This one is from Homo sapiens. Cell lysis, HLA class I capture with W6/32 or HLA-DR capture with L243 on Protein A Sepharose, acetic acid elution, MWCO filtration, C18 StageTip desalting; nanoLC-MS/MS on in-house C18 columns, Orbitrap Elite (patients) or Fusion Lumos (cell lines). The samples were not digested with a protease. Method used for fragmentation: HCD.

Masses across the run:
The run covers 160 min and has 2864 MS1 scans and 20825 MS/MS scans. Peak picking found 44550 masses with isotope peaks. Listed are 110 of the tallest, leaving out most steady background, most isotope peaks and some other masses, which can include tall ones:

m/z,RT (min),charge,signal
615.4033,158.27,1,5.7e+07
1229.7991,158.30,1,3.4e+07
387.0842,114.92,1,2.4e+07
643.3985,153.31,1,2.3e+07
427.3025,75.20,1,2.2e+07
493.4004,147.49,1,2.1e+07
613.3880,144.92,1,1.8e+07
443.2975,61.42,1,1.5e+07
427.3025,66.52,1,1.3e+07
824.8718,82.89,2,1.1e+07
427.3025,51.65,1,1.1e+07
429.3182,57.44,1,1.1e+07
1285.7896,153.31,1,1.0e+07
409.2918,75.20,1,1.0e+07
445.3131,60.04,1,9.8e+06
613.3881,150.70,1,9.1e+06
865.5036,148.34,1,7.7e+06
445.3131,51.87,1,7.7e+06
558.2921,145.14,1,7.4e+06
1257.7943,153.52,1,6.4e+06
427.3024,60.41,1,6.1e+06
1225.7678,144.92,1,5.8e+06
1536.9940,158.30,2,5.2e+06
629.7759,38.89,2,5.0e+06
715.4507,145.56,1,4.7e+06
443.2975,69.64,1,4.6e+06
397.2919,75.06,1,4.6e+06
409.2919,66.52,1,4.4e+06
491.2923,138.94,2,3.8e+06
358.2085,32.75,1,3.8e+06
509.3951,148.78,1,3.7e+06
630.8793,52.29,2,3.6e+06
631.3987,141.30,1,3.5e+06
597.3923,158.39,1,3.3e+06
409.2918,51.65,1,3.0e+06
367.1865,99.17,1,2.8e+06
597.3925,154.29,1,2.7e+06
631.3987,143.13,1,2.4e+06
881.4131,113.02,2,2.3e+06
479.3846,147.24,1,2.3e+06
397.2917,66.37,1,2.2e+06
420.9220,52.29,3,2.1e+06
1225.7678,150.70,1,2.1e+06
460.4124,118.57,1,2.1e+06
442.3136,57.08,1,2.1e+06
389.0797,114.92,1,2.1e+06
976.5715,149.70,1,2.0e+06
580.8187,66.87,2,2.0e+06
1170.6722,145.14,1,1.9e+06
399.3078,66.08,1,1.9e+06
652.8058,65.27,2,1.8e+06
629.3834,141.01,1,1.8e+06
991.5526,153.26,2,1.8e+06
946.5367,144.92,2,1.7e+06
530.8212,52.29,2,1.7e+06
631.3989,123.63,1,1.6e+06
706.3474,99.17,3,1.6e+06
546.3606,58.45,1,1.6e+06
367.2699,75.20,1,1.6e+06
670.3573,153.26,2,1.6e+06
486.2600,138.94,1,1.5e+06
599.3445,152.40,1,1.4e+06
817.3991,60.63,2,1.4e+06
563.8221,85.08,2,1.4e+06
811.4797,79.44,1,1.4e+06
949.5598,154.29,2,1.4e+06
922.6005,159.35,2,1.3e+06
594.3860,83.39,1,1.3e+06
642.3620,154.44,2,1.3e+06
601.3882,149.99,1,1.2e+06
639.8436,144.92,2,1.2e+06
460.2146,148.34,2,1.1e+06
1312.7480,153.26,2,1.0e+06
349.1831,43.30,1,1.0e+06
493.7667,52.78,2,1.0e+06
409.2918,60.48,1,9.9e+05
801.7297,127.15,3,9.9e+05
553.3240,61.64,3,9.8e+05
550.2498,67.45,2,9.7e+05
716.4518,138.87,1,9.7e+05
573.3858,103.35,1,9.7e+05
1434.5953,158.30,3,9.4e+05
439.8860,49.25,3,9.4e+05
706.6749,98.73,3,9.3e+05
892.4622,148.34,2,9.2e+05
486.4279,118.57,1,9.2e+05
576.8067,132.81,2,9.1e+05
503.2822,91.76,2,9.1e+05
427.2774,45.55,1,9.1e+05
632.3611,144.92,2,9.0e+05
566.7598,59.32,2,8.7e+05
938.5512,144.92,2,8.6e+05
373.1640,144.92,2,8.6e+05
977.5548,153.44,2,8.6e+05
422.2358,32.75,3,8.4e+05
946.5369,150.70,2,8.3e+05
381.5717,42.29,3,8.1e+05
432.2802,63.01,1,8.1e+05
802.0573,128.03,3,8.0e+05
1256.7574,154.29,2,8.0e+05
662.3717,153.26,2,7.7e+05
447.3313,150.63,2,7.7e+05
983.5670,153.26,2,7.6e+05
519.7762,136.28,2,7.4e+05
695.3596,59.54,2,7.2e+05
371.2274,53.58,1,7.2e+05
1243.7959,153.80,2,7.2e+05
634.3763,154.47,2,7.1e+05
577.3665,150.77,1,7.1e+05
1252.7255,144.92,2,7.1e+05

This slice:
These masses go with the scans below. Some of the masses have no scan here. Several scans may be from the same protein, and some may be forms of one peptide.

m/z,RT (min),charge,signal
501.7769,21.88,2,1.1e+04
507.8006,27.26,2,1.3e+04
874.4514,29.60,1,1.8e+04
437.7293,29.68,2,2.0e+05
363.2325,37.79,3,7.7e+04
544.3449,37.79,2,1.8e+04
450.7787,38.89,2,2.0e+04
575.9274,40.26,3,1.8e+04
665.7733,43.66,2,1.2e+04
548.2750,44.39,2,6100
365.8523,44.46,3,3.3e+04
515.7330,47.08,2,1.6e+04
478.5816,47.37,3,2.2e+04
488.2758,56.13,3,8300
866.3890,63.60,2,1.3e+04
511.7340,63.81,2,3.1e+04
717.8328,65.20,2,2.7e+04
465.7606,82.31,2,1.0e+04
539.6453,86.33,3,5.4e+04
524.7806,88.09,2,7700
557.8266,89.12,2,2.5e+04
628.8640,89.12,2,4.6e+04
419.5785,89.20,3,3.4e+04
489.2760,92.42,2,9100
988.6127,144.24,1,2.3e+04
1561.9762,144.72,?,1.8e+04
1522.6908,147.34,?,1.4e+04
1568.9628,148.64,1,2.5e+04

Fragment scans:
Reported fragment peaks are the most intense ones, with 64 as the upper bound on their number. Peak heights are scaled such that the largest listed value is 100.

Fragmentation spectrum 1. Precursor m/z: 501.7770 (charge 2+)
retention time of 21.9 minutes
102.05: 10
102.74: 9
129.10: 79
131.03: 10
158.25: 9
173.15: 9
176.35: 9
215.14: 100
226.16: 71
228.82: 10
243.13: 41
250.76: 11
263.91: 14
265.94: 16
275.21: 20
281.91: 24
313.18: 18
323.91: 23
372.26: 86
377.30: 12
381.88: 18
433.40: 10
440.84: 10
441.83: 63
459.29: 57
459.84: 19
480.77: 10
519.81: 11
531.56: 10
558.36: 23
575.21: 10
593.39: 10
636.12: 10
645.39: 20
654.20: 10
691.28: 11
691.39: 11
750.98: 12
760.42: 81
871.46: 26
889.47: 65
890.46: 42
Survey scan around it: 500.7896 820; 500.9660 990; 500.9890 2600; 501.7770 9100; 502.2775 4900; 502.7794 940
Annotation: 275.21: y2, 372.26: y3, 459.29: y4, 558.36: y5, 645.39: y6, 760.42: y7, 889.47: y8, 243.13: b2, 129.10: y1-H2O, 871.46: y8-H2O, 215.14: a2, 226.16: int PK, 313.18: int SPK, 102.05: immonium E
Peptide candidates: {"LEDSVSPKK": "99%"}
From: Talin-1 (TLN1, Q9Y490)

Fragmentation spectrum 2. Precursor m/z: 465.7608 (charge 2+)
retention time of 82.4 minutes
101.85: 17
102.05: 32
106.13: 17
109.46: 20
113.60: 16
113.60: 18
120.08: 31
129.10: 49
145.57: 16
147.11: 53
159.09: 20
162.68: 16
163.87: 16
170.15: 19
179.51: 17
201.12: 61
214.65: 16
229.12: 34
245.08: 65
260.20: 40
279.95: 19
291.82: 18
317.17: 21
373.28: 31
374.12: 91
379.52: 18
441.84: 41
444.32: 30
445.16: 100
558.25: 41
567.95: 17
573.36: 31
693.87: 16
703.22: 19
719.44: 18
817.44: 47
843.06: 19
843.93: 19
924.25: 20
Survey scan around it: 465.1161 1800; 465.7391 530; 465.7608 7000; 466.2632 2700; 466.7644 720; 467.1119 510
Annotation: 147.11: y1, 260.20: y2, 373.28: y3, 444.32: y4, 573.36: y5, 817.44: y7, 229.12: b2, 558.25: b5, 129.10: y1-H2O, 201.12: a2, 374.12: int DEE, 445.16: int DEEA, 102.05: immonium E
Peptide candidates: {"LDEEALLK": "98%"}
From: U4/U6.U5 tri-snRNP-associated protein 1 (SART1, O43290)

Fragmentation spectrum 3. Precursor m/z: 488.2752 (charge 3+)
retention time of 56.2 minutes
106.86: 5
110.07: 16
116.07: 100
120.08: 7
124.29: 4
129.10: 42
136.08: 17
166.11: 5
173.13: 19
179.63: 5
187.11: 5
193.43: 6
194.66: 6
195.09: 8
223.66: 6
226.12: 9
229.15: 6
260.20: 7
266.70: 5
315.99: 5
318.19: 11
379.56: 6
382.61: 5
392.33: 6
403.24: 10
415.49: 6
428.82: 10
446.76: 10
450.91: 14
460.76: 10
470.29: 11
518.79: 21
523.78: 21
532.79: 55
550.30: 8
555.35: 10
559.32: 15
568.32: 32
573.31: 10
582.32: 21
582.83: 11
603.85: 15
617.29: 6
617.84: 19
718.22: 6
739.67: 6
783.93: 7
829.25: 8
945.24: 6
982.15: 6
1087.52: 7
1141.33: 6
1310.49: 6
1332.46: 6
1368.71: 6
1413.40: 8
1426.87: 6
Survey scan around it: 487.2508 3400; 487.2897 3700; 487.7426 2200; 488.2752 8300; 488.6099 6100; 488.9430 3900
Annotation: 116.07: y1, 229.15: y2, 518.79: y10(2+), 555.35: b5, 460.76: b8(2+), 532.79: b10(2+), 582.32: b11(2+), 617.84: b12(2+), 523.78: b10-H2O(2+), 573.31: b11-H2O(2+), 187.11: int SV, 195.09: int HG, 110.07: immonium H
Peptide candidates: {"NRVGKVEHGSVALP": "99%"}
From: Talin-1 (TLN1, Q9Y490)

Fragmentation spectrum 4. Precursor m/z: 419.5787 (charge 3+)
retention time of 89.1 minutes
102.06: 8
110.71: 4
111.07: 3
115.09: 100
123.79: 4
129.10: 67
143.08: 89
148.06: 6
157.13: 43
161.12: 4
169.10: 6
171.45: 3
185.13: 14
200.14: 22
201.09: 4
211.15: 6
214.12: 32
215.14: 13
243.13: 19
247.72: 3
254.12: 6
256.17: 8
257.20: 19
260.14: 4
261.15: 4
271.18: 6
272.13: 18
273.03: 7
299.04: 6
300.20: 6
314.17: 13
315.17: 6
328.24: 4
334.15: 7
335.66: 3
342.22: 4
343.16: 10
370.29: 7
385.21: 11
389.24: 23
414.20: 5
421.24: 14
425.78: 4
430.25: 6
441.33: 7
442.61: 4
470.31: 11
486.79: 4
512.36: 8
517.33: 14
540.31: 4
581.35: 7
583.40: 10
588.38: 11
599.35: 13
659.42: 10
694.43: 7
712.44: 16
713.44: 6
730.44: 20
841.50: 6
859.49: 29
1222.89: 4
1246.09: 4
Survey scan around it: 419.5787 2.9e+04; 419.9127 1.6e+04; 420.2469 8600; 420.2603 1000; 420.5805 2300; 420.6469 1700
Annotation: 148.06: y1, 261.15: y2, 389.24: y3, 517.33: y4, 588.38: y5, 659.42: y6, 730.44: y7, 859.49: y8, 430.25: y8(2+), 486.79: y9(2+), 143.08: b2, 214.12: b3, 243.13: y2-H2O, 712.44: y7-H2O, 421.24: y8-H2O(2+), 115.09: a2, 157.13: int AI-CO, 185.13: int AI, 200.14: int AK, 201.09: int EA, 254.12: int EAA-H2O, 256.17: int AAI, 257.20: int KK, 271.18: int AAK, 272.13: int EAA, 314.17: int AIE, 328.24: int AKK, 342.22: int AAAK, 343.16: int EAAA, 385.21: int AAIE, 102.06: immonium E
Peptide candidates: {"AAAAIEAAAKKLE": "99%"}
From: Talin-1 (TLN1, Q9Y490)

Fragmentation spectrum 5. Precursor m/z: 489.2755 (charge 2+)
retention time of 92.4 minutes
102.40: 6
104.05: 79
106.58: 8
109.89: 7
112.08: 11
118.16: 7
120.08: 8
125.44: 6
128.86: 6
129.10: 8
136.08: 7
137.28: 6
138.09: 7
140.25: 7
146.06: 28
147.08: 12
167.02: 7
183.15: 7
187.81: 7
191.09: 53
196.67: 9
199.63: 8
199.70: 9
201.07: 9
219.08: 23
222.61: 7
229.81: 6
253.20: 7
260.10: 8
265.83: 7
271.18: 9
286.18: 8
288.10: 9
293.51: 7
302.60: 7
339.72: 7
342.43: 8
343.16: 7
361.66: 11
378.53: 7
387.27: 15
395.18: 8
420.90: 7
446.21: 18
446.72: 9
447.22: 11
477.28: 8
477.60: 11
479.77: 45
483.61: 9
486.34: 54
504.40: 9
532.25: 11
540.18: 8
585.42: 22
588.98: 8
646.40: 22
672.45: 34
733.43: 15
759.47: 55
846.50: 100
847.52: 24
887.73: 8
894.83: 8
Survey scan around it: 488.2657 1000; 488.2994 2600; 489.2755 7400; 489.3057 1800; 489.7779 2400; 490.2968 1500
Annotation: 387.27: y3, 486.34: y4, 585.42: y5, 672.45: y6, 759.47: y7, 846.50: y8, 219.08: b2, 271.18: y2-NH3, 201.07: b2-H2O, 288.10: b3-H2O, 191.09: a2, 286.18: int SVV, 104.05: immonium M
Peptide candidates: {"MSSSVVVRL": "99%"}
From: Bridge-like lipid transfer protein family member 3B (BLTP3B, A0JNW5)

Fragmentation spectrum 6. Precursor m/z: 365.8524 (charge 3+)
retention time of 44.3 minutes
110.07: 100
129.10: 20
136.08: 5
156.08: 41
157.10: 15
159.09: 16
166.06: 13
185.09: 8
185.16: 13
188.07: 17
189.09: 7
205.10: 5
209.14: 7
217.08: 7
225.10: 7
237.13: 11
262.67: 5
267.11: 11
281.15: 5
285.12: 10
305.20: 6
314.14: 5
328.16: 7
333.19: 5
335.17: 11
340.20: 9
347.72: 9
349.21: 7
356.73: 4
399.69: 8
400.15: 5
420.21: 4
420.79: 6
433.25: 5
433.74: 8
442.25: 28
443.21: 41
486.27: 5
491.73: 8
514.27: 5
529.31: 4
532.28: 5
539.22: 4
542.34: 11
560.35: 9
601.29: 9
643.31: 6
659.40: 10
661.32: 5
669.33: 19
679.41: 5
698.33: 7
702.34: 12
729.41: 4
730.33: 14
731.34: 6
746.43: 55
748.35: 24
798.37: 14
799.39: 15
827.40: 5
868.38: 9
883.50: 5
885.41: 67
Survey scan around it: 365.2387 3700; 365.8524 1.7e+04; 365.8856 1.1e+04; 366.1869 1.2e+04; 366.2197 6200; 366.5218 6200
Annotation: 156.08: y1, 285.12: y2, 400.15: y3, 669.33: y5, 335.17: y5(2+), 798.37: y6, 399.69: y6(2+), 885.41: y7, 443.21: y7(2+), 491.73: y8(2+), 328.16: y8(3+), 267.11: y2-H2O, 539.22: y4-NH3, 868.38: y7-NH3, 157.10: int PS-CO, 185.09: int PS, 189.09: int SE-CO, 217.08: int SE, 314.14: int PSE, 486.27: int SELR, 110.07: immonium H
Peptide candidates: {"LPSELRDEH": "99%"}
From: Talin-1 (TLN1, Q9Y490)

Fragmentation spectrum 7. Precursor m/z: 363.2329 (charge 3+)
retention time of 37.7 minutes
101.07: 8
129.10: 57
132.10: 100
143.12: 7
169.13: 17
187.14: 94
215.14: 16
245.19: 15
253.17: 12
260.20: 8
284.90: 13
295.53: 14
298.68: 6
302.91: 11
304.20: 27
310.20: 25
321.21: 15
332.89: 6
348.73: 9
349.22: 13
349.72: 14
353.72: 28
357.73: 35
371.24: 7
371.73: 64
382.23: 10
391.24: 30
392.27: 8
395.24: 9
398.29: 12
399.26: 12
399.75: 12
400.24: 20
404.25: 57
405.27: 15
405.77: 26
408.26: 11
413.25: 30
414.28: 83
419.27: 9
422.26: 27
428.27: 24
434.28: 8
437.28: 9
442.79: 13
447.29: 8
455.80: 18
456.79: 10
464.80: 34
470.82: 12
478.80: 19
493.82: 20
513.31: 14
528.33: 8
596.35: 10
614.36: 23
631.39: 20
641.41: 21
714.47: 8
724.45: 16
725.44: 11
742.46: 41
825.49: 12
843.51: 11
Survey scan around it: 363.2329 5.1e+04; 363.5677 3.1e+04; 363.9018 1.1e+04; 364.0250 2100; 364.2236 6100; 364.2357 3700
Annotation: 132.10: y1, 245.19: y2, 437.28: y7(2+), 493.82: y8(2+), 215.14: b2, 371.24: b3, 614.36: b5, 742.46: b6, 371.73: b6(2+), 843.51: b7, 422.26: b7(2+), 478.80: b8(2+), 428.27: y7-H2O(2+), 596.35: b5-H2O, 298.68: b5-H2O(2+), 724.45: b6-H2O, 825.49: b7-H2O, 413.25: b7-H2O(2+), 187.14: a2, 714.47: a6, 398.29: int LRK, 513.31: int LRKD
Peptide candidates: {"TLRKDKTLL": "99%"}
From: Talin-1 (TLN1, Q9Y490)

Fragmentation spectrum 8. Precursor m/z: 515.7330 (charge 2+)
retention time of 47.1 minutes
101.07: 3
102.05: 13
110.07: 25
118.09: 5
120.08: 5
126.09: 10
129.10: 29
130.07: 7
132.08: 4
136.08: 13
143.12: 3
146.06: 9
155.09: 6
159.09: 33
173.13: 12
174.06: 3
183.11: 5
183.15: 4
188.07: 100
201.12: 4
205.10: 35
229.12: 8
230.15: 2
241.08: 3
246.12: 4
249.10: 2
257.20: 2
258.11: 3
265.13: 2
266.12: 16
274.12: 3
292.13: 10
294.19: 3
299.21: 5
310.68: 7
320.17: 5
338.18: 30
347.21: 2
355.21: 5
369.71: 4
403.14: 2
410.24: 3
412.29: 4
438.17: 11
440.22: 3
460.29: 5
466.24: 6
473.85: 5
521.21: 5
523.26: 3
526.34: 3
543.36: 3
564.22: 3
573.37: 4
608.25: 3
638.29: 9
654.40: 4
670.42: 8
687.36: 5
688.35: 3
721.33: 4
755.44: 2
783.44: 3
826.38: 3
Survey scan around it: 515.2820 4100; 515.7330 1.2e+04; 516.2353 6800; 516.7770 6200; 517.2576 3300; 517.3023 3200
Annotation: 205.10: y1, 292.13: y2, 201.12: b2, 338.18: b3, 466.24: b4, 523.26: b5, 638.29: b6, 274.12: y2-H2O, 183.11: b2-H2O, 320.17: b3-H2O, 721.33: b7-H2O, 173.13: a2, 438.17: int HQGD, 101.07: immonium Q, 110.07: immonium H, 159.09: immonium W
Peptide candidates: {"TVHQGDTSW": "99%"}
From: Cdc42 effector protein 3 (CDC42EP3, Q9UKI2)

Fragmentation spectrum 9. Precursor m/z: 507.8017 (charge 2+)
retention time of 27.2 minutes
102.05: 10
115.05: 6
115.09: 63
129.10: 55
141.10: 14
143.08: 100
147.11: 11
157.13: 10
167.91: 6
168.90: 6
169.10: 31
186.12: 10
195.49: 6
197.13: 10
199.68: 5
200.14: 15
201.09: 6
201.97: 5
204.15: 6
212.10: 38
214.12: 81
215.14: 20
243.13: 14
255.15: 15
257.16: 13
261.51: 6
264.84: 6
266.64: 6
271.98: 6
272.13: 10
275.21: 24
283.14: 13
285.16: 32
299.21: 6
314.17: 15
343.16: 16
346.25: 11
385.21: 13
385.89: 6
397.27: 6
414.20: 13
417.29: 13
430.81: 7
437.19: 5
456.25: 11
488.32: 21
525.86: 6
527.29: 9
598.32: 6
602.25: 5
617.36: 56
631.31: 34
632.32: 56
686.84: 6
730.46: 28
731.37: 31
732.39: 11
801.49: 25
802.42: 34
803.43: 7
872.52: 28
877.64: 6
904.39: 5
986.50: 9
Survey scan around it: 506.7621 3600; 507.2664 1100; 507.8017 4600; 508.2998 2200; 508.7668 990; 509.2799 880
Relative to scan 4, the neutral mass is about 242.13 Da lighter. Recurring here: scan 4's b2 and b3. Shifted by that mass: that scan's y3 to 147.11 (y1 here), y4 to 275.21 (y2 here), y5 to 346.25 (y3 here), y6 to 417.29 (y4 here), y7 to 488.32 (y5 here).
Annotation: 147.11: y1, 275.21: y2, 346.25: y3, 417.29: y4, 488.32: y5, 617.36: y6, 730.46: y7, 801.49: y8, 872.52: y9, 143.08: b2, 214.12: b3, 285.16: b4, 527.29: b6, 598.32: b7, 129.10: y1-H2O, 115.09: a2, 186.12: a3, 257.16: a4, 200.14: int AK, 201.09: int EA, 215.14: int IE-CO, 243.13: int IE, 272.13: int EAA, 314.17: int AIE, 343.16: int EAAA, 385.21: int AAIE, 102.05: immonium E
Peptide candidates: {"AAAAIEAAAKK": "99%"}
From: Talin-1 (TLN1, Q9Y490)

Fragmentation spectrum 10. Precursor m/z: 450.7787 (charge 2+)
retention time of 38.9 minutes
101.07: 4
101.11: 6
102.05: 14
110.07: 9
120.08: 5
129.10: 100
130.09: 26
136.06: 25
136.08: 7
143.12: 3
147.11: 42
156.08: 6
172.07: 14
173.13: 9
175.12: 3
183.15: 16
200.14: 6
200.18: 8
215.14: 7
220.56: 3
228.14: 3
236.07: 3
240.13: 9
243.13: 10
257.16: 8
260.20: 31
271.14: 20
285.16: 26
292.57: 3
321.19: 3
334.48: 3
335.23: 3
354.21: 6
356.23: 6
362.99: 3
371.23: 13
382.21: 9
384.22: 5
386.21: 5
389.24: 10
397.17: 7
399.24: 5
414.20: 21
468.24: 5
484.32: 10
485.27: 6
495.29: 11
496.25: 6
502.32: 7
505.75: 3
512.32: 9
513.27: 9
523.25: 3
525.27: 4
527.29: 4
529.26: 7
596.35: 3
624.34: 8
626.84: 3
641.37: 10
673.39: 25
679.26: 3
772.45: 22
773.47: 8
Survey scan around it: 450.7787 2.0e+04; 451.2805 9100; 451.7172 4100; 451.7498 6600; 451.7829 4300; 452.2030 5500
Annotation: 147.11: y1, 260.20: y2, 389.24: y3, 502.32: y4, 673.39: y6, 772.45: y7, 399.24: b4, 512.32: b5, 641.37: b6, 321.19: b6(2+), 129.10: y1-H2O, 130.09: y1-NH3, 371.23: y3-H2O, 484.32: y4-H2O, 382.21: b4-NH3, 495.29: b5-NH3, 624.34: b6-NH3, 101.11: a1, 200.18: a2, 271.14: int VGN, 285.16: int GNI, 384.22: int VGNI, 414.20: int GNIE, 102.05: immonium E
Peptide candidates: {"KVGNIEIK": "98%"}
From: Actin-related protein 2 (ACTR2, P61160)

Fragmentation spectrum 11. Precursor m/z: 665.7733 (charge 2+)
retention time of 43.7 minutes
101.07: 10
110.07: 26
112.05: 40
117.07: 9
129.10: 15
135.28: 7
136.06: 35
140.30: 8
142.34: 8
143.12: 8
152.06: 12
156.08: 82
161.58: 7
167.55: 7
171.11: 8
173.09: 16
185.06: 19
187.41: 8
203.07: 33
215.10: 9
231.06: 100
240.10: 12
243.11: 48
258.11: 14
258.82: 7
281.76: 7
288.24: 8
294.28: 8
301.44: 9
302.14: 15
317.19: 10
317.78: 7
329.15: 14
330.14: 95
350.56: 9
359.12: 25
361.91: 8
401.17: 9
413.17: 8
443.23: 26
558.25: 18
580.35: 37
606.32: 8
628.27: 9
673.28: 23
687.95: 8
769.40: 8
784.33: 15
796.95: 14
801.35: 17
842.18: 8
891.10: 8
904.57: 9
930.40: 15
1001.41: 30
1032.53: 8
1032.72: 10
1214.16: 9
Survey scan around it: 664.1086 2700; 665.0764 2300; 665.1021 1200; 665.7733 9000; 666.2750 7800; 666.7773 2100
Annotation: 156.08: y1, 243.11: y2, 443.23: y4, 558.25: y5, 673.28: y6, 231.06: b2, 401.17: b4, 1001.41: b9, 203.07: a2, 302.14: a3, 143.12: int VA-CO, 171.11: int VA, 215.10: int DV, 240.10: int EQ-H2O, 258.11: int EQ, 329.15: int AEQ, 359.12: int QDD, 101.07: immonium Q, 110.07: immonium H
Peptide candidates: {"DDVAEQDDISSH": "99%"}
From: FYN-binding protein 1 (FYB1, O15117)

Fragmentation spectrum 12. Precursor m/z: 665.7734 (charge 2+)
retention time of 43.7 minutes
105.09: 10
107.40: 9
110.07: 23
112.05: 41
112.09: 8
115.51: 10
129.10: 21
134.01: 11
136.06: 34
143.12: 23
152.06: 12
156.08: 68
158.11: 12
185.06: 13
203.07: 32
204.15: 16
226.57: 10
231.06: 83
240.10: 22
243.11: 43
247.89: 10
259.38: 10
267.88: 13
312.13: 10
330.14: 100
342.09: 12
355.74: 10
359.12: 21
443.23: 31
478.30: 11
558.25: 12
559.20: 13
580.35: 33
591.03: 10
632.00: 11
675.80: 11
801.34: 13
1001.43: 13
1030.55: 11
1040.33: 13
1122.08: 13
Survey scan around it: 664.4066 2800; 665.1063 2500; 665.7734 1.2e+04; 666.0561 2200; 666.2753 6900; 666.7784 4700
The same precursor as scan 11 and at about the same time. The peaks in common include scan 11's b2, y1, y2, y4 and y5.
Annotation: 156.08: y1, 243.11: y2, 443.23: y4, 558.25: y5, 801.34: y7, 1001.43: y9, 231.06: b2, 330.14: b3, 312.13: y3-H2O, 203.07: a2, 359.12: int QDD, 110.07: immonium H
Peptide candidates: {"DDVAEQDDISSH": "99%"}
From: FYN-binding protein 1 (FYB1, O15117)

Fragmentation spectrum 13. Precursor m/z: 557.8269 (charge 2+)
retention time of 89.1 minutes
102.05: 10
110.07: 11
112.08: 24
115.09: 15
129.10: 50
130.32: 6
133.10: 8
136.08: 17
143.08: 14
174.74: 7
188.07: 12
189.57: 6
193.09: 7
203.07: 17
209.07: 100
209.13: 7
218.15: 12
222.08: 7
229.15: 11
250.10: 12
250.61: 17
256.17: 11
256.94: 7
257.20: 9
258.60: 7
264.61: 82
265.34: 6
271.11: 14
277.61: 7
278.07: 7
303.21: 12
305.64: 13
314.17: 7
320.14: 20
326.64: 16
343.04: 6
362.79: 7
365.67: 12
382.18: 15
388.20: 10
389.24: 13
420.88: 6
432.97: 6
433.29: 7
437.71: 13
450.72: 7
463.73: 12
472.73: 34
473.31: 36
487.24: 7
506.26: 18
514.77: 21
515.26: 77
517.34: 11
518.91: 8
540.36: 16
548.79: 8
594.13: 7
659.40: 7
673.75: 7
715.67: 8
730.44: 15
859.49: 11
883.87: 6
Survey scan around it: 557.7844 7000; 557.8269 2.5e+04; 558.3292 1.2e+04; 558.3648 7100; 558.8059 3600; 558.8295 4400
Against scan 4, the neutral mass is about 142.08 Da lighter. Shared peaks include scan 4's b2, y3, y4, y6, y7 and y8.
Annotation: 389.24: y3, 517.34: y4, 659.40: y6, 730.44: y7, 859.49: y8, 143.08: b2, 256.17: b3, 115.09: a2, 102.05: immonium E
Peptide candidates: {"AAIEAAAKKLE": "90%"}
From: Talin-1 (TLN1, Q9Y490)

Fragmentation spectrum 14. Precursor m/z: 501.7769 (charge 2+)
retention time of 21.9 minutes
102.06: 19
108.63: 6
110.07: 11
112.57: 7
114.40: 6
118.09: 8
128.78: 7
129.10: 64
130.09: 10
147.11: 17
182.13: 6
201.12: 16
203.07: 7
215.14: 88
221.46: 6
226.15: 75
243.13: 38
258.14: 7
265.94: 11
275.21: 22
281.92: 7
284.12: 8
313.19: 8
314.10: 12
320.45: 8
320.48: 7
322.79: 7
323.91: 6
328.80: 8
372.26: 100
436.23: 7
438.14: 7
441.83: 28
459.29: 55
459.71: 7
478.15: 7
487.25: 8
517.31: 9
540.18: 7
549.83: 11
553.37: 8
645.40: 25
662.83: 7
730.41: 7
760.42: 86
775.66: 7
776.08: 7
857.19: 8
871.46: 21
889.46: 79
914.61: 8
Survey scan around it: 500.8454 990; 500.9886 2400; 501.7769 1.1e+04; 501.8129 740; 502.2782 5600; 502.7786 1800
Same precursor as scan 1 and at about the same time. The peaks in common include scan 1's b2, y2, y3, y4, y6, y7 and y8.
Annotation: 147.11: y1, 275.21: y2, 372.26: y3, 459.29: y4, 645.40: y6, 760.42: y7, 889.46: y8, 243.13: b2, 129.10: y1-H2O, 130.09: y1-NH3, 871.46: y8-H2O, 436.23: y8-H2O(2+), 215.14: a2, 203.07: int DS, 226.15: int PK, 313.19: int SPK, 102.06: immonium E
Peptide candidates: {"LEDSVSPKK": "99%"}
From: Talin-1 (TLN1, Q9Y490)

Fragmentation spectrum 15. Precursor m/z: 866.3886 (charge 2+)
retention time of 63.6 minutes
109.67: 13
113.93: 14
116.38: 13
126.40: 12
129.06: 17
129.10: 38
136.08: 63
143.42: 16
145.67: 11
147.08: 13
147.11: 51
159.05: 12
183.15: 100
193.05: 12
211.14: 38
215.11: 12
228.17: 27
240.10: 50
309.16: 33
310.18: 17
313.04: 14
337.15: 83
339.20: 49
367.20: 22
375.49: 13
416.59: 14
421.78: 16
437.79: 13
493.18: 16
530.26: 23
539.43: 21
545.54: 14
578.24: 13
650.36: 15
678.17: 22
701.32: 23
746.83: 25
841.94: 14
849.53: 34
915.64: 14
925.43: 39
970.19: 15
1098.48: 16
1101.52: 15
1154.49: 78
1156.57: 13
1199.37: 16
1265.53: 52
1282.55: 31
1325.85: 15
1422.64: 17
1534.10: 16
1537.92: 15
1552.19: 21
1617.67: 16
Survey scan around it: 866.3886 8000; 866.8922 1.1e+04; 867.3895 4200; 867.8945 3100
Annotation: 147.11: y1, 310.18: y2, 367.20: y3, 530.26: y4, 701.32: y6, 925.43: y8, 1154.49: y11, 1282.55: y12, 746.83: y14(2+), 240.10: b2, 337.15: b3, 129.10: y1-H2O, 1265.53: y12-NH3, 309.16: a3, 183.15: int PL-CO, 211.14: int PL, 339.20: int QPL, 136.08: immonium Y
Peptide candidates: {"[-17.0265]-QQPLQGGDHSGNYGYK": "99%"}
From: Heterogeneous nuclear ribonucleoprotein Q (SYNCRIP, O60506)

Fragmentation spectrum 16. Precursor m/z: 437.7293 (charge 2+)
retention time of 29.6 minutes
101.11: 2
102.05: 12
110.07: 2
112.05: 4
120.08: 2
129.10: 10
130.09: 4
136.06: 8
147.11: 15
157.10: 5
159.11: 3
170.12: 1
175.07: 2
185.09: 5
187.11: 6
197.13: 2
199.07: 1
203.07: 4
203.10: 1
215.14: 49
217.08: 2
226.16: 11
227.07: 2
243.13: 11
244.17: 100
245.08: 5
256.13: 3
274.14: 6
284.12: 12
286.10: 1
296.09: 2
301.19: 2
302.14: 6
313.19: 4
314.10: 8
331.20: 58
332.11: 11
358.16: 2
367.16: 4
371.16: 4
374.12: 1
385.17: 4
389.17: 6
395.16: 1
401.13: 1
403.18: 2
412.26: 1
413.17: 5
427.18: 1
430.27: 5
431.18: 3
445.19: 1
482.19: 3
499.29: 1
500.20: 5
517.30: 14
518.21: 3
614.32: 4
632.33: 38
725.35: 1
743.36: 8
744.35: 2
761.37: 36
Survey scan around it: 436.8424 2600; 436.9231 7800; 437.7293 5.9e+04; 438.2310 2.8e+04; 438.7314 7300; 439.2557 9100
Relative to scan 14, the neutral mass is about 128.10 Da lighter. Shared peaks include scan 14's b2 and y1. Shifted by that mass: that scan's y3 to 244.17 (y2 here), y4 to 331.20 (y3 here), y6 to 517.30 (y5 here), y7 to 632.33 (y6 here), y8 to 761.37 (y7 here).
Annotation: 147.11: y1, 244.17: y2, 331.20: y3, 430.27: y4, 517.30: y5, 632.33: y6, 761.37: y7, 243.13: b2, 358.16: b3, 445.19: b4, 129.10: y1-H2O, 130.09: y1-NH3, 226.16: y2-H2O, 313.19: y3-H2O, 412.26: y4-H2O, 499.29: y5-H2O, 614.32: y6-H2O, 743.36: y7-H2O, 427.18: b4-H2O, 215.14: a2, 157.10: int SP-CO, 159.11: int SV-CO, 175.07: int DS-CO, 185.09: int SP, 187.11: int SV, 203.07: int DS, 217.08: int ED-CO, 227.07: int ED-H2O, 245.08: int ED, 256.13: int SVS-H2O, 274.14: int SVS, 284.12: int DSV-H2O, 302.14: int DSV, 314.10: int EDS-H2O, 332.11: int EDS, 389.17: int DSVS, 431.18: int EDSV, 101.11: immonium K, 102.05: immonium E
Peptide candidates: {"LEDSVSPK": "99%"}
From: Talin-1 (TLN1, Q9Y490)

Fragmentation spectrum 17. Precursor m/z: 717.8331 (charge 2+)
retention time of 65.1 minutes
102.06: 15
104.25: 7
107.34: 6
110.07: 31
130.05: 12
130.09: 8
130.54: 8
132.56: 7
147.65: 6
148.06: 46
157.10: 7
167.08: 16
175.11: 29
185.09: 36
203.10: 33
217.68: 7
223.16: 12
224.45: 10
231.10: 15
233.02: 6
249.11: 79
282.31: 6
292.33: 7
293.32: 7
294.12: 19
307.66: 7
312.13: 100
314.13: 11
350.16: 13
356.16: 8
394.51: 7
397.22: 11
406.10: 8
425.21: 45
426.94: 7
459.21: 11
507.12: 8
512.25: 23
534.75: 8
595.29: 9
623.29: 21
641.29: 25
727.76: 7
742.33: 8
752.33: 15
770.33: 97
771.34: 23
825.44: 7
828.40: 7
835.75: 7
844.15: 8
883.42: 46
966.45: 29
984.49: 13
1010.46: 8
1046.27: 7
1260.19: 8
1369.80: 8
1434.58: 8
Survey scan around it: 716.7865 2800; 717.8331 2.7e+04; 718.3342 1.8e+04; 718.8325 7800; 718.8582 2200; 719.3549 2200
Annotation: 148.06: y1, 249.11: y2, 350.16: y3, 1010.46: y9, 312.13: b3, 425.21: b4, 512.25: b5, 641.29: b6, 770.33: b7, 883.42: b8, 130.05: y1-H2O, 231.10: y2-H2O, 294.12: b3-H2O, 623.29: b6-H2O, 752.33: b7-H2O, 966.45: b9-H2O, 397.22: a4, 742.33: a7, 175.11: int TT-CO, 185.09: int TT-H2O, 203.10: int TT, 459.21: int ISEE, 102.06: immonium E, 110.07: immonium H
Peptide candidates: {"SSHISEELTTTTE": "99%"}
From: Beta-parvin (PARVB, Q9HBI1)

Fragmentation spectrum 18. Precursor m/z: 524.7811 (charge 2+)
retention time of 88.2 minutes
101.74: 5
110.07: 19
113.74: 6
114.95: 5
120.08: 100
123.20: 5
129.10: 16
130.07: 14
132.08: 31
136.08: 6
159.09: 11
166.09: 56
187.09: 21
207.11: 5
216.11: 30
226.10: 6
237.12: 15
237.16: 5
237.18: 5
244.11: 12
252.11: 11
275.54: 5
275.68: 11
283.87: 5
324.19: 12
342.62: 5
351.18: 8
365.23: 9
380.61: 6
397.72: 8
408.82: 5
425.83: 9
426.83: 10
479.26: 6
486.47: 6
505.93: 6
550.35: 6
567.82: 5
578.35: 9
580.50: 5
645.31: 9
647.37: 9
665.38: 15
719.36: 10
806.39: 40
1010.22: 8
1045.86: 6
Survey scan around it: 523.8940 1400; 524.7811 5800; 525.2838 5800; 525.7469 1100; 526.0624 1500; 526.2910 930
Annotation: 166.09: y1, 237.12: y2, 365.23: b3, 479.26: b4, 578.35: b5, 665.38: b6, 647.37: b6-H2O, 324.19: b6-H2O(2+), 397.72: b7-H2O(2+), 550.35: a5, 252.11: int HN, 351.18: int VHN, 110.07: immonium H, 120.08: immonium F
Peptide candidates: {"KVHNVSFAF": "99%"}
From: Beta-parvin (PARVB, Q9HBI1)

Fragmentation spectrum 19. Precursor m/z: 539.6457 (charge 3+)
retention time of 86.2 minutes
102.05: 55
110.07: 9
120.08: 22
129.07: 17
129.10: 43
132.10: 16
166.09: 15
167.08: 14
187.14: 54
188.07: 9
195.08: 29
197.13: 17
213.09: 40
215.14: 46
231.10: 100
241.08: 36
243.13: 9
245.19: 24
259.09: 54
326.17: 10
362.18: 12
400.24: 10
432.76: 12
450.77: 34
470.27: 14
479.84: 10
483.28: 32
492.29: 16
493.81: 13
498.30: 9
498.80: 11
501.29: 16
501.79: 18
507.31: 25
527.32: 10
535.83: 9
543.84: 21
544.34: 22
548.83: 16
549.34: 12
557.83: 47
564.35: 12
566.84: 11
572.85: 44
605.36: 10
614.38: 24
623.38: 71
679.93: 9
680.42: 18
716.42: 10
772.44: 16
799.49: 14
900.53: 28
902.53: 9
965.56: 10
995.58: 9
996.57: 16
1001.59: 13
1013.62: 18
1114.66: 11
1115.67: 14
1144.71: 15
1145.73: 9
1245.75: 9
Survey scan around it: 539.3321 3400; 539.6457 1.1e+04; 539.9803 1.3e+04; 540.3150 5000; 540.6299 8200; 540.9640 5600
Annotation: 132.10: y1, 245.19: y2, 1144.71: y10, 572.85: y10(2+), 1245.75: y11, 623.38: y11(2+), 679.93: y12(2+), 259.09: b2, 535.83: y9-NH3(2+), 564.35: y10-NH3(2+), 614.38: y11-H2O(2+), 241.08: b2-H2O, 102.05: a1, 231.10: a2
Peptide candidates: {"EEITGTLRKDKTLL": "99%"}
From: Talin-1 (TLN1, Q9Y490)

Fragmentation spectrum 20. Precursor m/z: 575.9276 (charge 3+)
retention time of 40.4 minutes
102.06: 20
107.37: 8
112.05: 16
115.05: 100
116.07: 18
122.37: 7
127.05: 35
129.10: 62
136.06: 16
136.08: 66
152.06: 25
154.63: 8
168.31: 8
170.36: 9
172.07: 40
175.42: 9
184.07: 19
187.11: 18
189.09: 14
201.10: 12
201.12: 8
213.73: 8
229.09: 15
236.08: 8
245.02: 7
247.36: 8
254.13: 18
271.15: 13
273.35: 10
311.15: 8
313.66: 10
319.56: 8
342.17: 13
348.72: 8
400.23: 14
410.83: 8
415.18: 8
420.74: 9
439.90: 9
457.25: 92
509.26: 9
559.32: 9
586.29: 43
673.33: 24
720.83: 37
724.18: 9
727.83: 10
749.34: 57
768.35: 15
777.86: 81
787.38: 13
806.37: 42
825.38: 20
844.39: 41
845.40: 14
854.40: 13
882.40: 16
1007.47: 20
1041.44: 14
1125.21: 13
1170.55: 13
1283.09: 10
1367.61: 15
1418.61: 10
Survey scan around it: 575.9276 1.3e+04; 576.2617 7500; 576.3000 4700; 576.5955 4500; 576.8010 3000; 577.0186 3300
Annotation: 116.07: y1, 187.11: y2, 400.23: y4, 457.25: y5, 586.29: y6, 673.33: y7, 787.38: y9, 844.39: y10, 1007.47: y11, 720.83: y15(2+), 749.34: y16(2+), 777.86: y17(2+), 806.37: y18(2+), 115.05: b2, 172.07: b3, 229.09: b4, 882.40: b10, 201.10: a4, 271.15: int GGR, 102.06: immonium E, 136.08: immonium Y
Peptide candidates: {"GGGGGGGRYYGGGSEGGRAP": "99%"}
From: Heterogeneous nuclear ribonucleoprotein L (HNRNPL, P14866)

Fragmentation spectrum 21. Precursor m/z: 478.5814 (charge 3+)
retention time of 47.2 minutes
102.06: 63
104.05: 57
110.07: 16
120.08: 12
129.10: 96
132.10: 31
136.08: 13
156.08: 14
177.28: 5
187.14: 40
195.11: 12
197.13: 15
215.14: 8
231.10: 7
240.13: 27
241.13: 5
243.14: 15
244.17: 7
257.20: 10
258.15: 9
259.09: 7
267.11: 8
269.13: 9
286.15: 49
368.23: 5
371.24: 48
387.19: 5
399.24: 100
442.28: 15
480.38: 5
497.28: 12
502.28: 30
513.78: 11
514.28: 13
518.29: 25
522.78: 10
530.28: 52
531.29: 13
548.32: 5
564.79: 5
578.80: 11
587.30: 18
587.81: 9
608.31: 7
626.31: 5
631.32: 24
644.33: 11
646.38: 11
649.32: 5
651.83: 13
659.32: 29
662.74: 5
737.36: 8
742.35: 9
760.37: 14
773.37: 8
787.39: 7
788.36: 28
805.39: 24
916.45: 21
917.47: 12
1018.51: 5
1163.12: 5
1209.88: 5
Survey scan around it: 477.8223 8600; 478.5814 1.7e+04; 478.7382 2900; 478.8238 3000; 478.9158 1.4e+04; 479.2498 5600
Annotation: 132.10: y1, 518.29: y4, 646.38: y5, 286.15: b2, 399.24: b3, 530.28: b4, 659.32: b5, 788.36: b6, 916.45: b7, 522.78: b8(2+), 587.30: b9(2+), 243.14: y2-H2O, 269.13: b2-NH3, 513.78: b8-H2O(2+), 371.24: a3, 502.28: a4, 631.32: a5, 760.37: a6, 231.10: int EE-CO, 240.13: int EK-H2O, 257.20: int KK, 258.15: int EK, 259.09: int EE, 387.19: int EEK, 102.06: immonium E, 104.05: immonium M, 514.28: b8-H2O(2+) iso1
Peptide candidates: {"RELMEEKKEEI": "99%"}
From: Talin-1 (TLN1, Q9Y490)

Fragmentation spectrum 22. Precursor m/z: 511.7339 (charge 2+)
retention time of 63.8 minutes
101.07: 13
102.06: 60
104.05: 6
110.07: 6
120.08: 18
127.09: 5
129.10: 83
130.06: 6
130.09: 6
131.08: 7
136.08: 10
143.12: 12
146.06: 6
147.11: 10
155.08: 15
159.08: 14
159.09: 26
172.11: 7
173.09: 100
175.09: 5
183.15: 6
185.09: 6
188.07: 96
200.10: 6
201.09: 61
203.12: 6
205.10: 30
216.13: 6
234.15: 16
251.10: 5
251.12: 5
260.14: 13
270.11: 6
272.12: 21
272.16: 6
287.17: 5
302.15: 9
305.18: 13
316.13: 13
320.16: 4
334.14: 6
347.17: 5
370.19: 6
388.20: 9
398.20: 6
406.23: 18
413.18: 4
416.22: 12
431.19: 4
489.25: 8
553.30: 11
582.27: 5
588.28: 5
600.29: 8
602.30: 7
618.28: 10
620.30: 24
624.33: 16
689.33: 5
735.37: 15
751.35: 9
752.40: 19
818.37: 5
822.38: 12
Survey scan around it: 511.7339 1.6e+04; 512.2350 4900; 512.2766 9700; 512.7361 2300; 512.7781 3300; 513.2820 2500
Annotation: 205.10: y1, 334.14: y2, 620.30: y5, 751.35: y6, 822.38: y7, 201.09: b2, 272.12: b3, 588.28: b6, 689.33: b7, 818.37: b8, 316.13: y2-H2O, 602.30: y5-H2O, 173.09: a2, 287.17: int KGT, 388.20: int AMKG, 416.22: int KGTE, 102.06: immonium E, 104.05: immonium M, 159.09: immonium W
Peptide candidates: {"AEAMKGTEW": "99%"}
From: Talin-1 (TLN1, Q9Y490) (or a close relative)
Probable co-eluting peptide: TGIQAFTASK (2+), giving 147.11: y1, 159.08: b2, 234.15: y2, 272.16: b3, 305.18: y3, 406.23: y4, 553.30: y5, 624.33: y6, 752.40: y7

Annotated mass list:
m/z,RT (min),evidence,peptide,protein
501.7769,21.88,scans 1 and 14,LEDSVSPKK,TLN1
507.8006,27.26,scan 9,AAAAIEAAAKK,TLN1
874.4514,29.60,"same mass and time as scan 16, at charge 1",LEDSVSPK,TLN1
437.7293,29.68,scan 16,LEDSVSPK,TLN1
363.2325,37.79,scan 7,TLRKDKTLL,TLN1
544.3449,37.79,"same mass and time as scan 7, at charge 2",TLRKDKTLL,TLN1
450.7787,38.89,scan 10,KVGNIEIK,ACTR2
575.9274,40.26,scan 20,GGGGGGGRYYGGGSEGGRAP,HNRNPL
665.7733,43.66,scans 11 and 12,DDVAEQDDISSH,FYB1
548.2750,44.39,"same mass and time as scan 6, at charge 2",LPSELRDEH,TLN1
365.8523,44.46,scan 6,LPSELRDEH,TLN1
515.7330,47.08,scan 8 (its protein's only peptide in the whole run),TVHQGDTSW,CDC42EP3 (rests on one peptide)
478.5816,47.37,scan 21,RELMEEKKEEI,TLN1
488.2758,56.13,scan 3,NRVGKVEHGSVALP,TLN1
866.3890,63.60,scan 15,[-17.0265]-QQPLQGGDHSGNYGYK,SYNCRIP
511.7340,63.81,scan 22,AEAMKGTEW,TLN1 (or a close relative)
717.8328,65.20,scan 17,SSHISEELTTTTE,PARVB
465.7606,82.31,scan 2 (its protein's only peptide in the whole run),LDEEALLK,SART1 (rests on one peptide)
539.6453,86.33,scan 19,EEITGTLRKDKTLL,TLN1
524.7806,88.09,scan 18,KVHNVSFAF,PARVB
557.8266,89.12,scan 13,AAIEAAAKKLE,TLN1
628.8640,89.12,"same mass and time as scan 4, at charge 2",AAAAIEAAAKKLE,TLN1
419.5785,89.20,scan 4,AAAAIEAAAKKLE,TLN1
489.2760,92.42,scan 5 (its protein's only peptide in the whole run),MSSSVVVRL,BLTP3B (rests on one peptide)
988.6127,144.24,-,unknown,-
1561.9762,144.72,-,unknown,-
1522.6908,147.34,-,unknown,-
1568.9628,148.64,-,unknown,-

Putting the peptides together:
- Scans 1, 3, 4, 6, 7, 9, 13, 14, 16, 19, 21 and 22: 11 peptides of Talin-1 (TLN1, Q9Y490). These scans cover residues 131-152, 420-428, 437-450, 2287-2295, 2312-2324 and 2533-2541 of its 2541 residues. 1 of the peptides could also come from a close relative.
- Scans 17 and 18: 2 peptides of Beta-parvin (PARVB, Q9HBI1). These scans cover residues 219-231 and 315-323 of its 364 residues.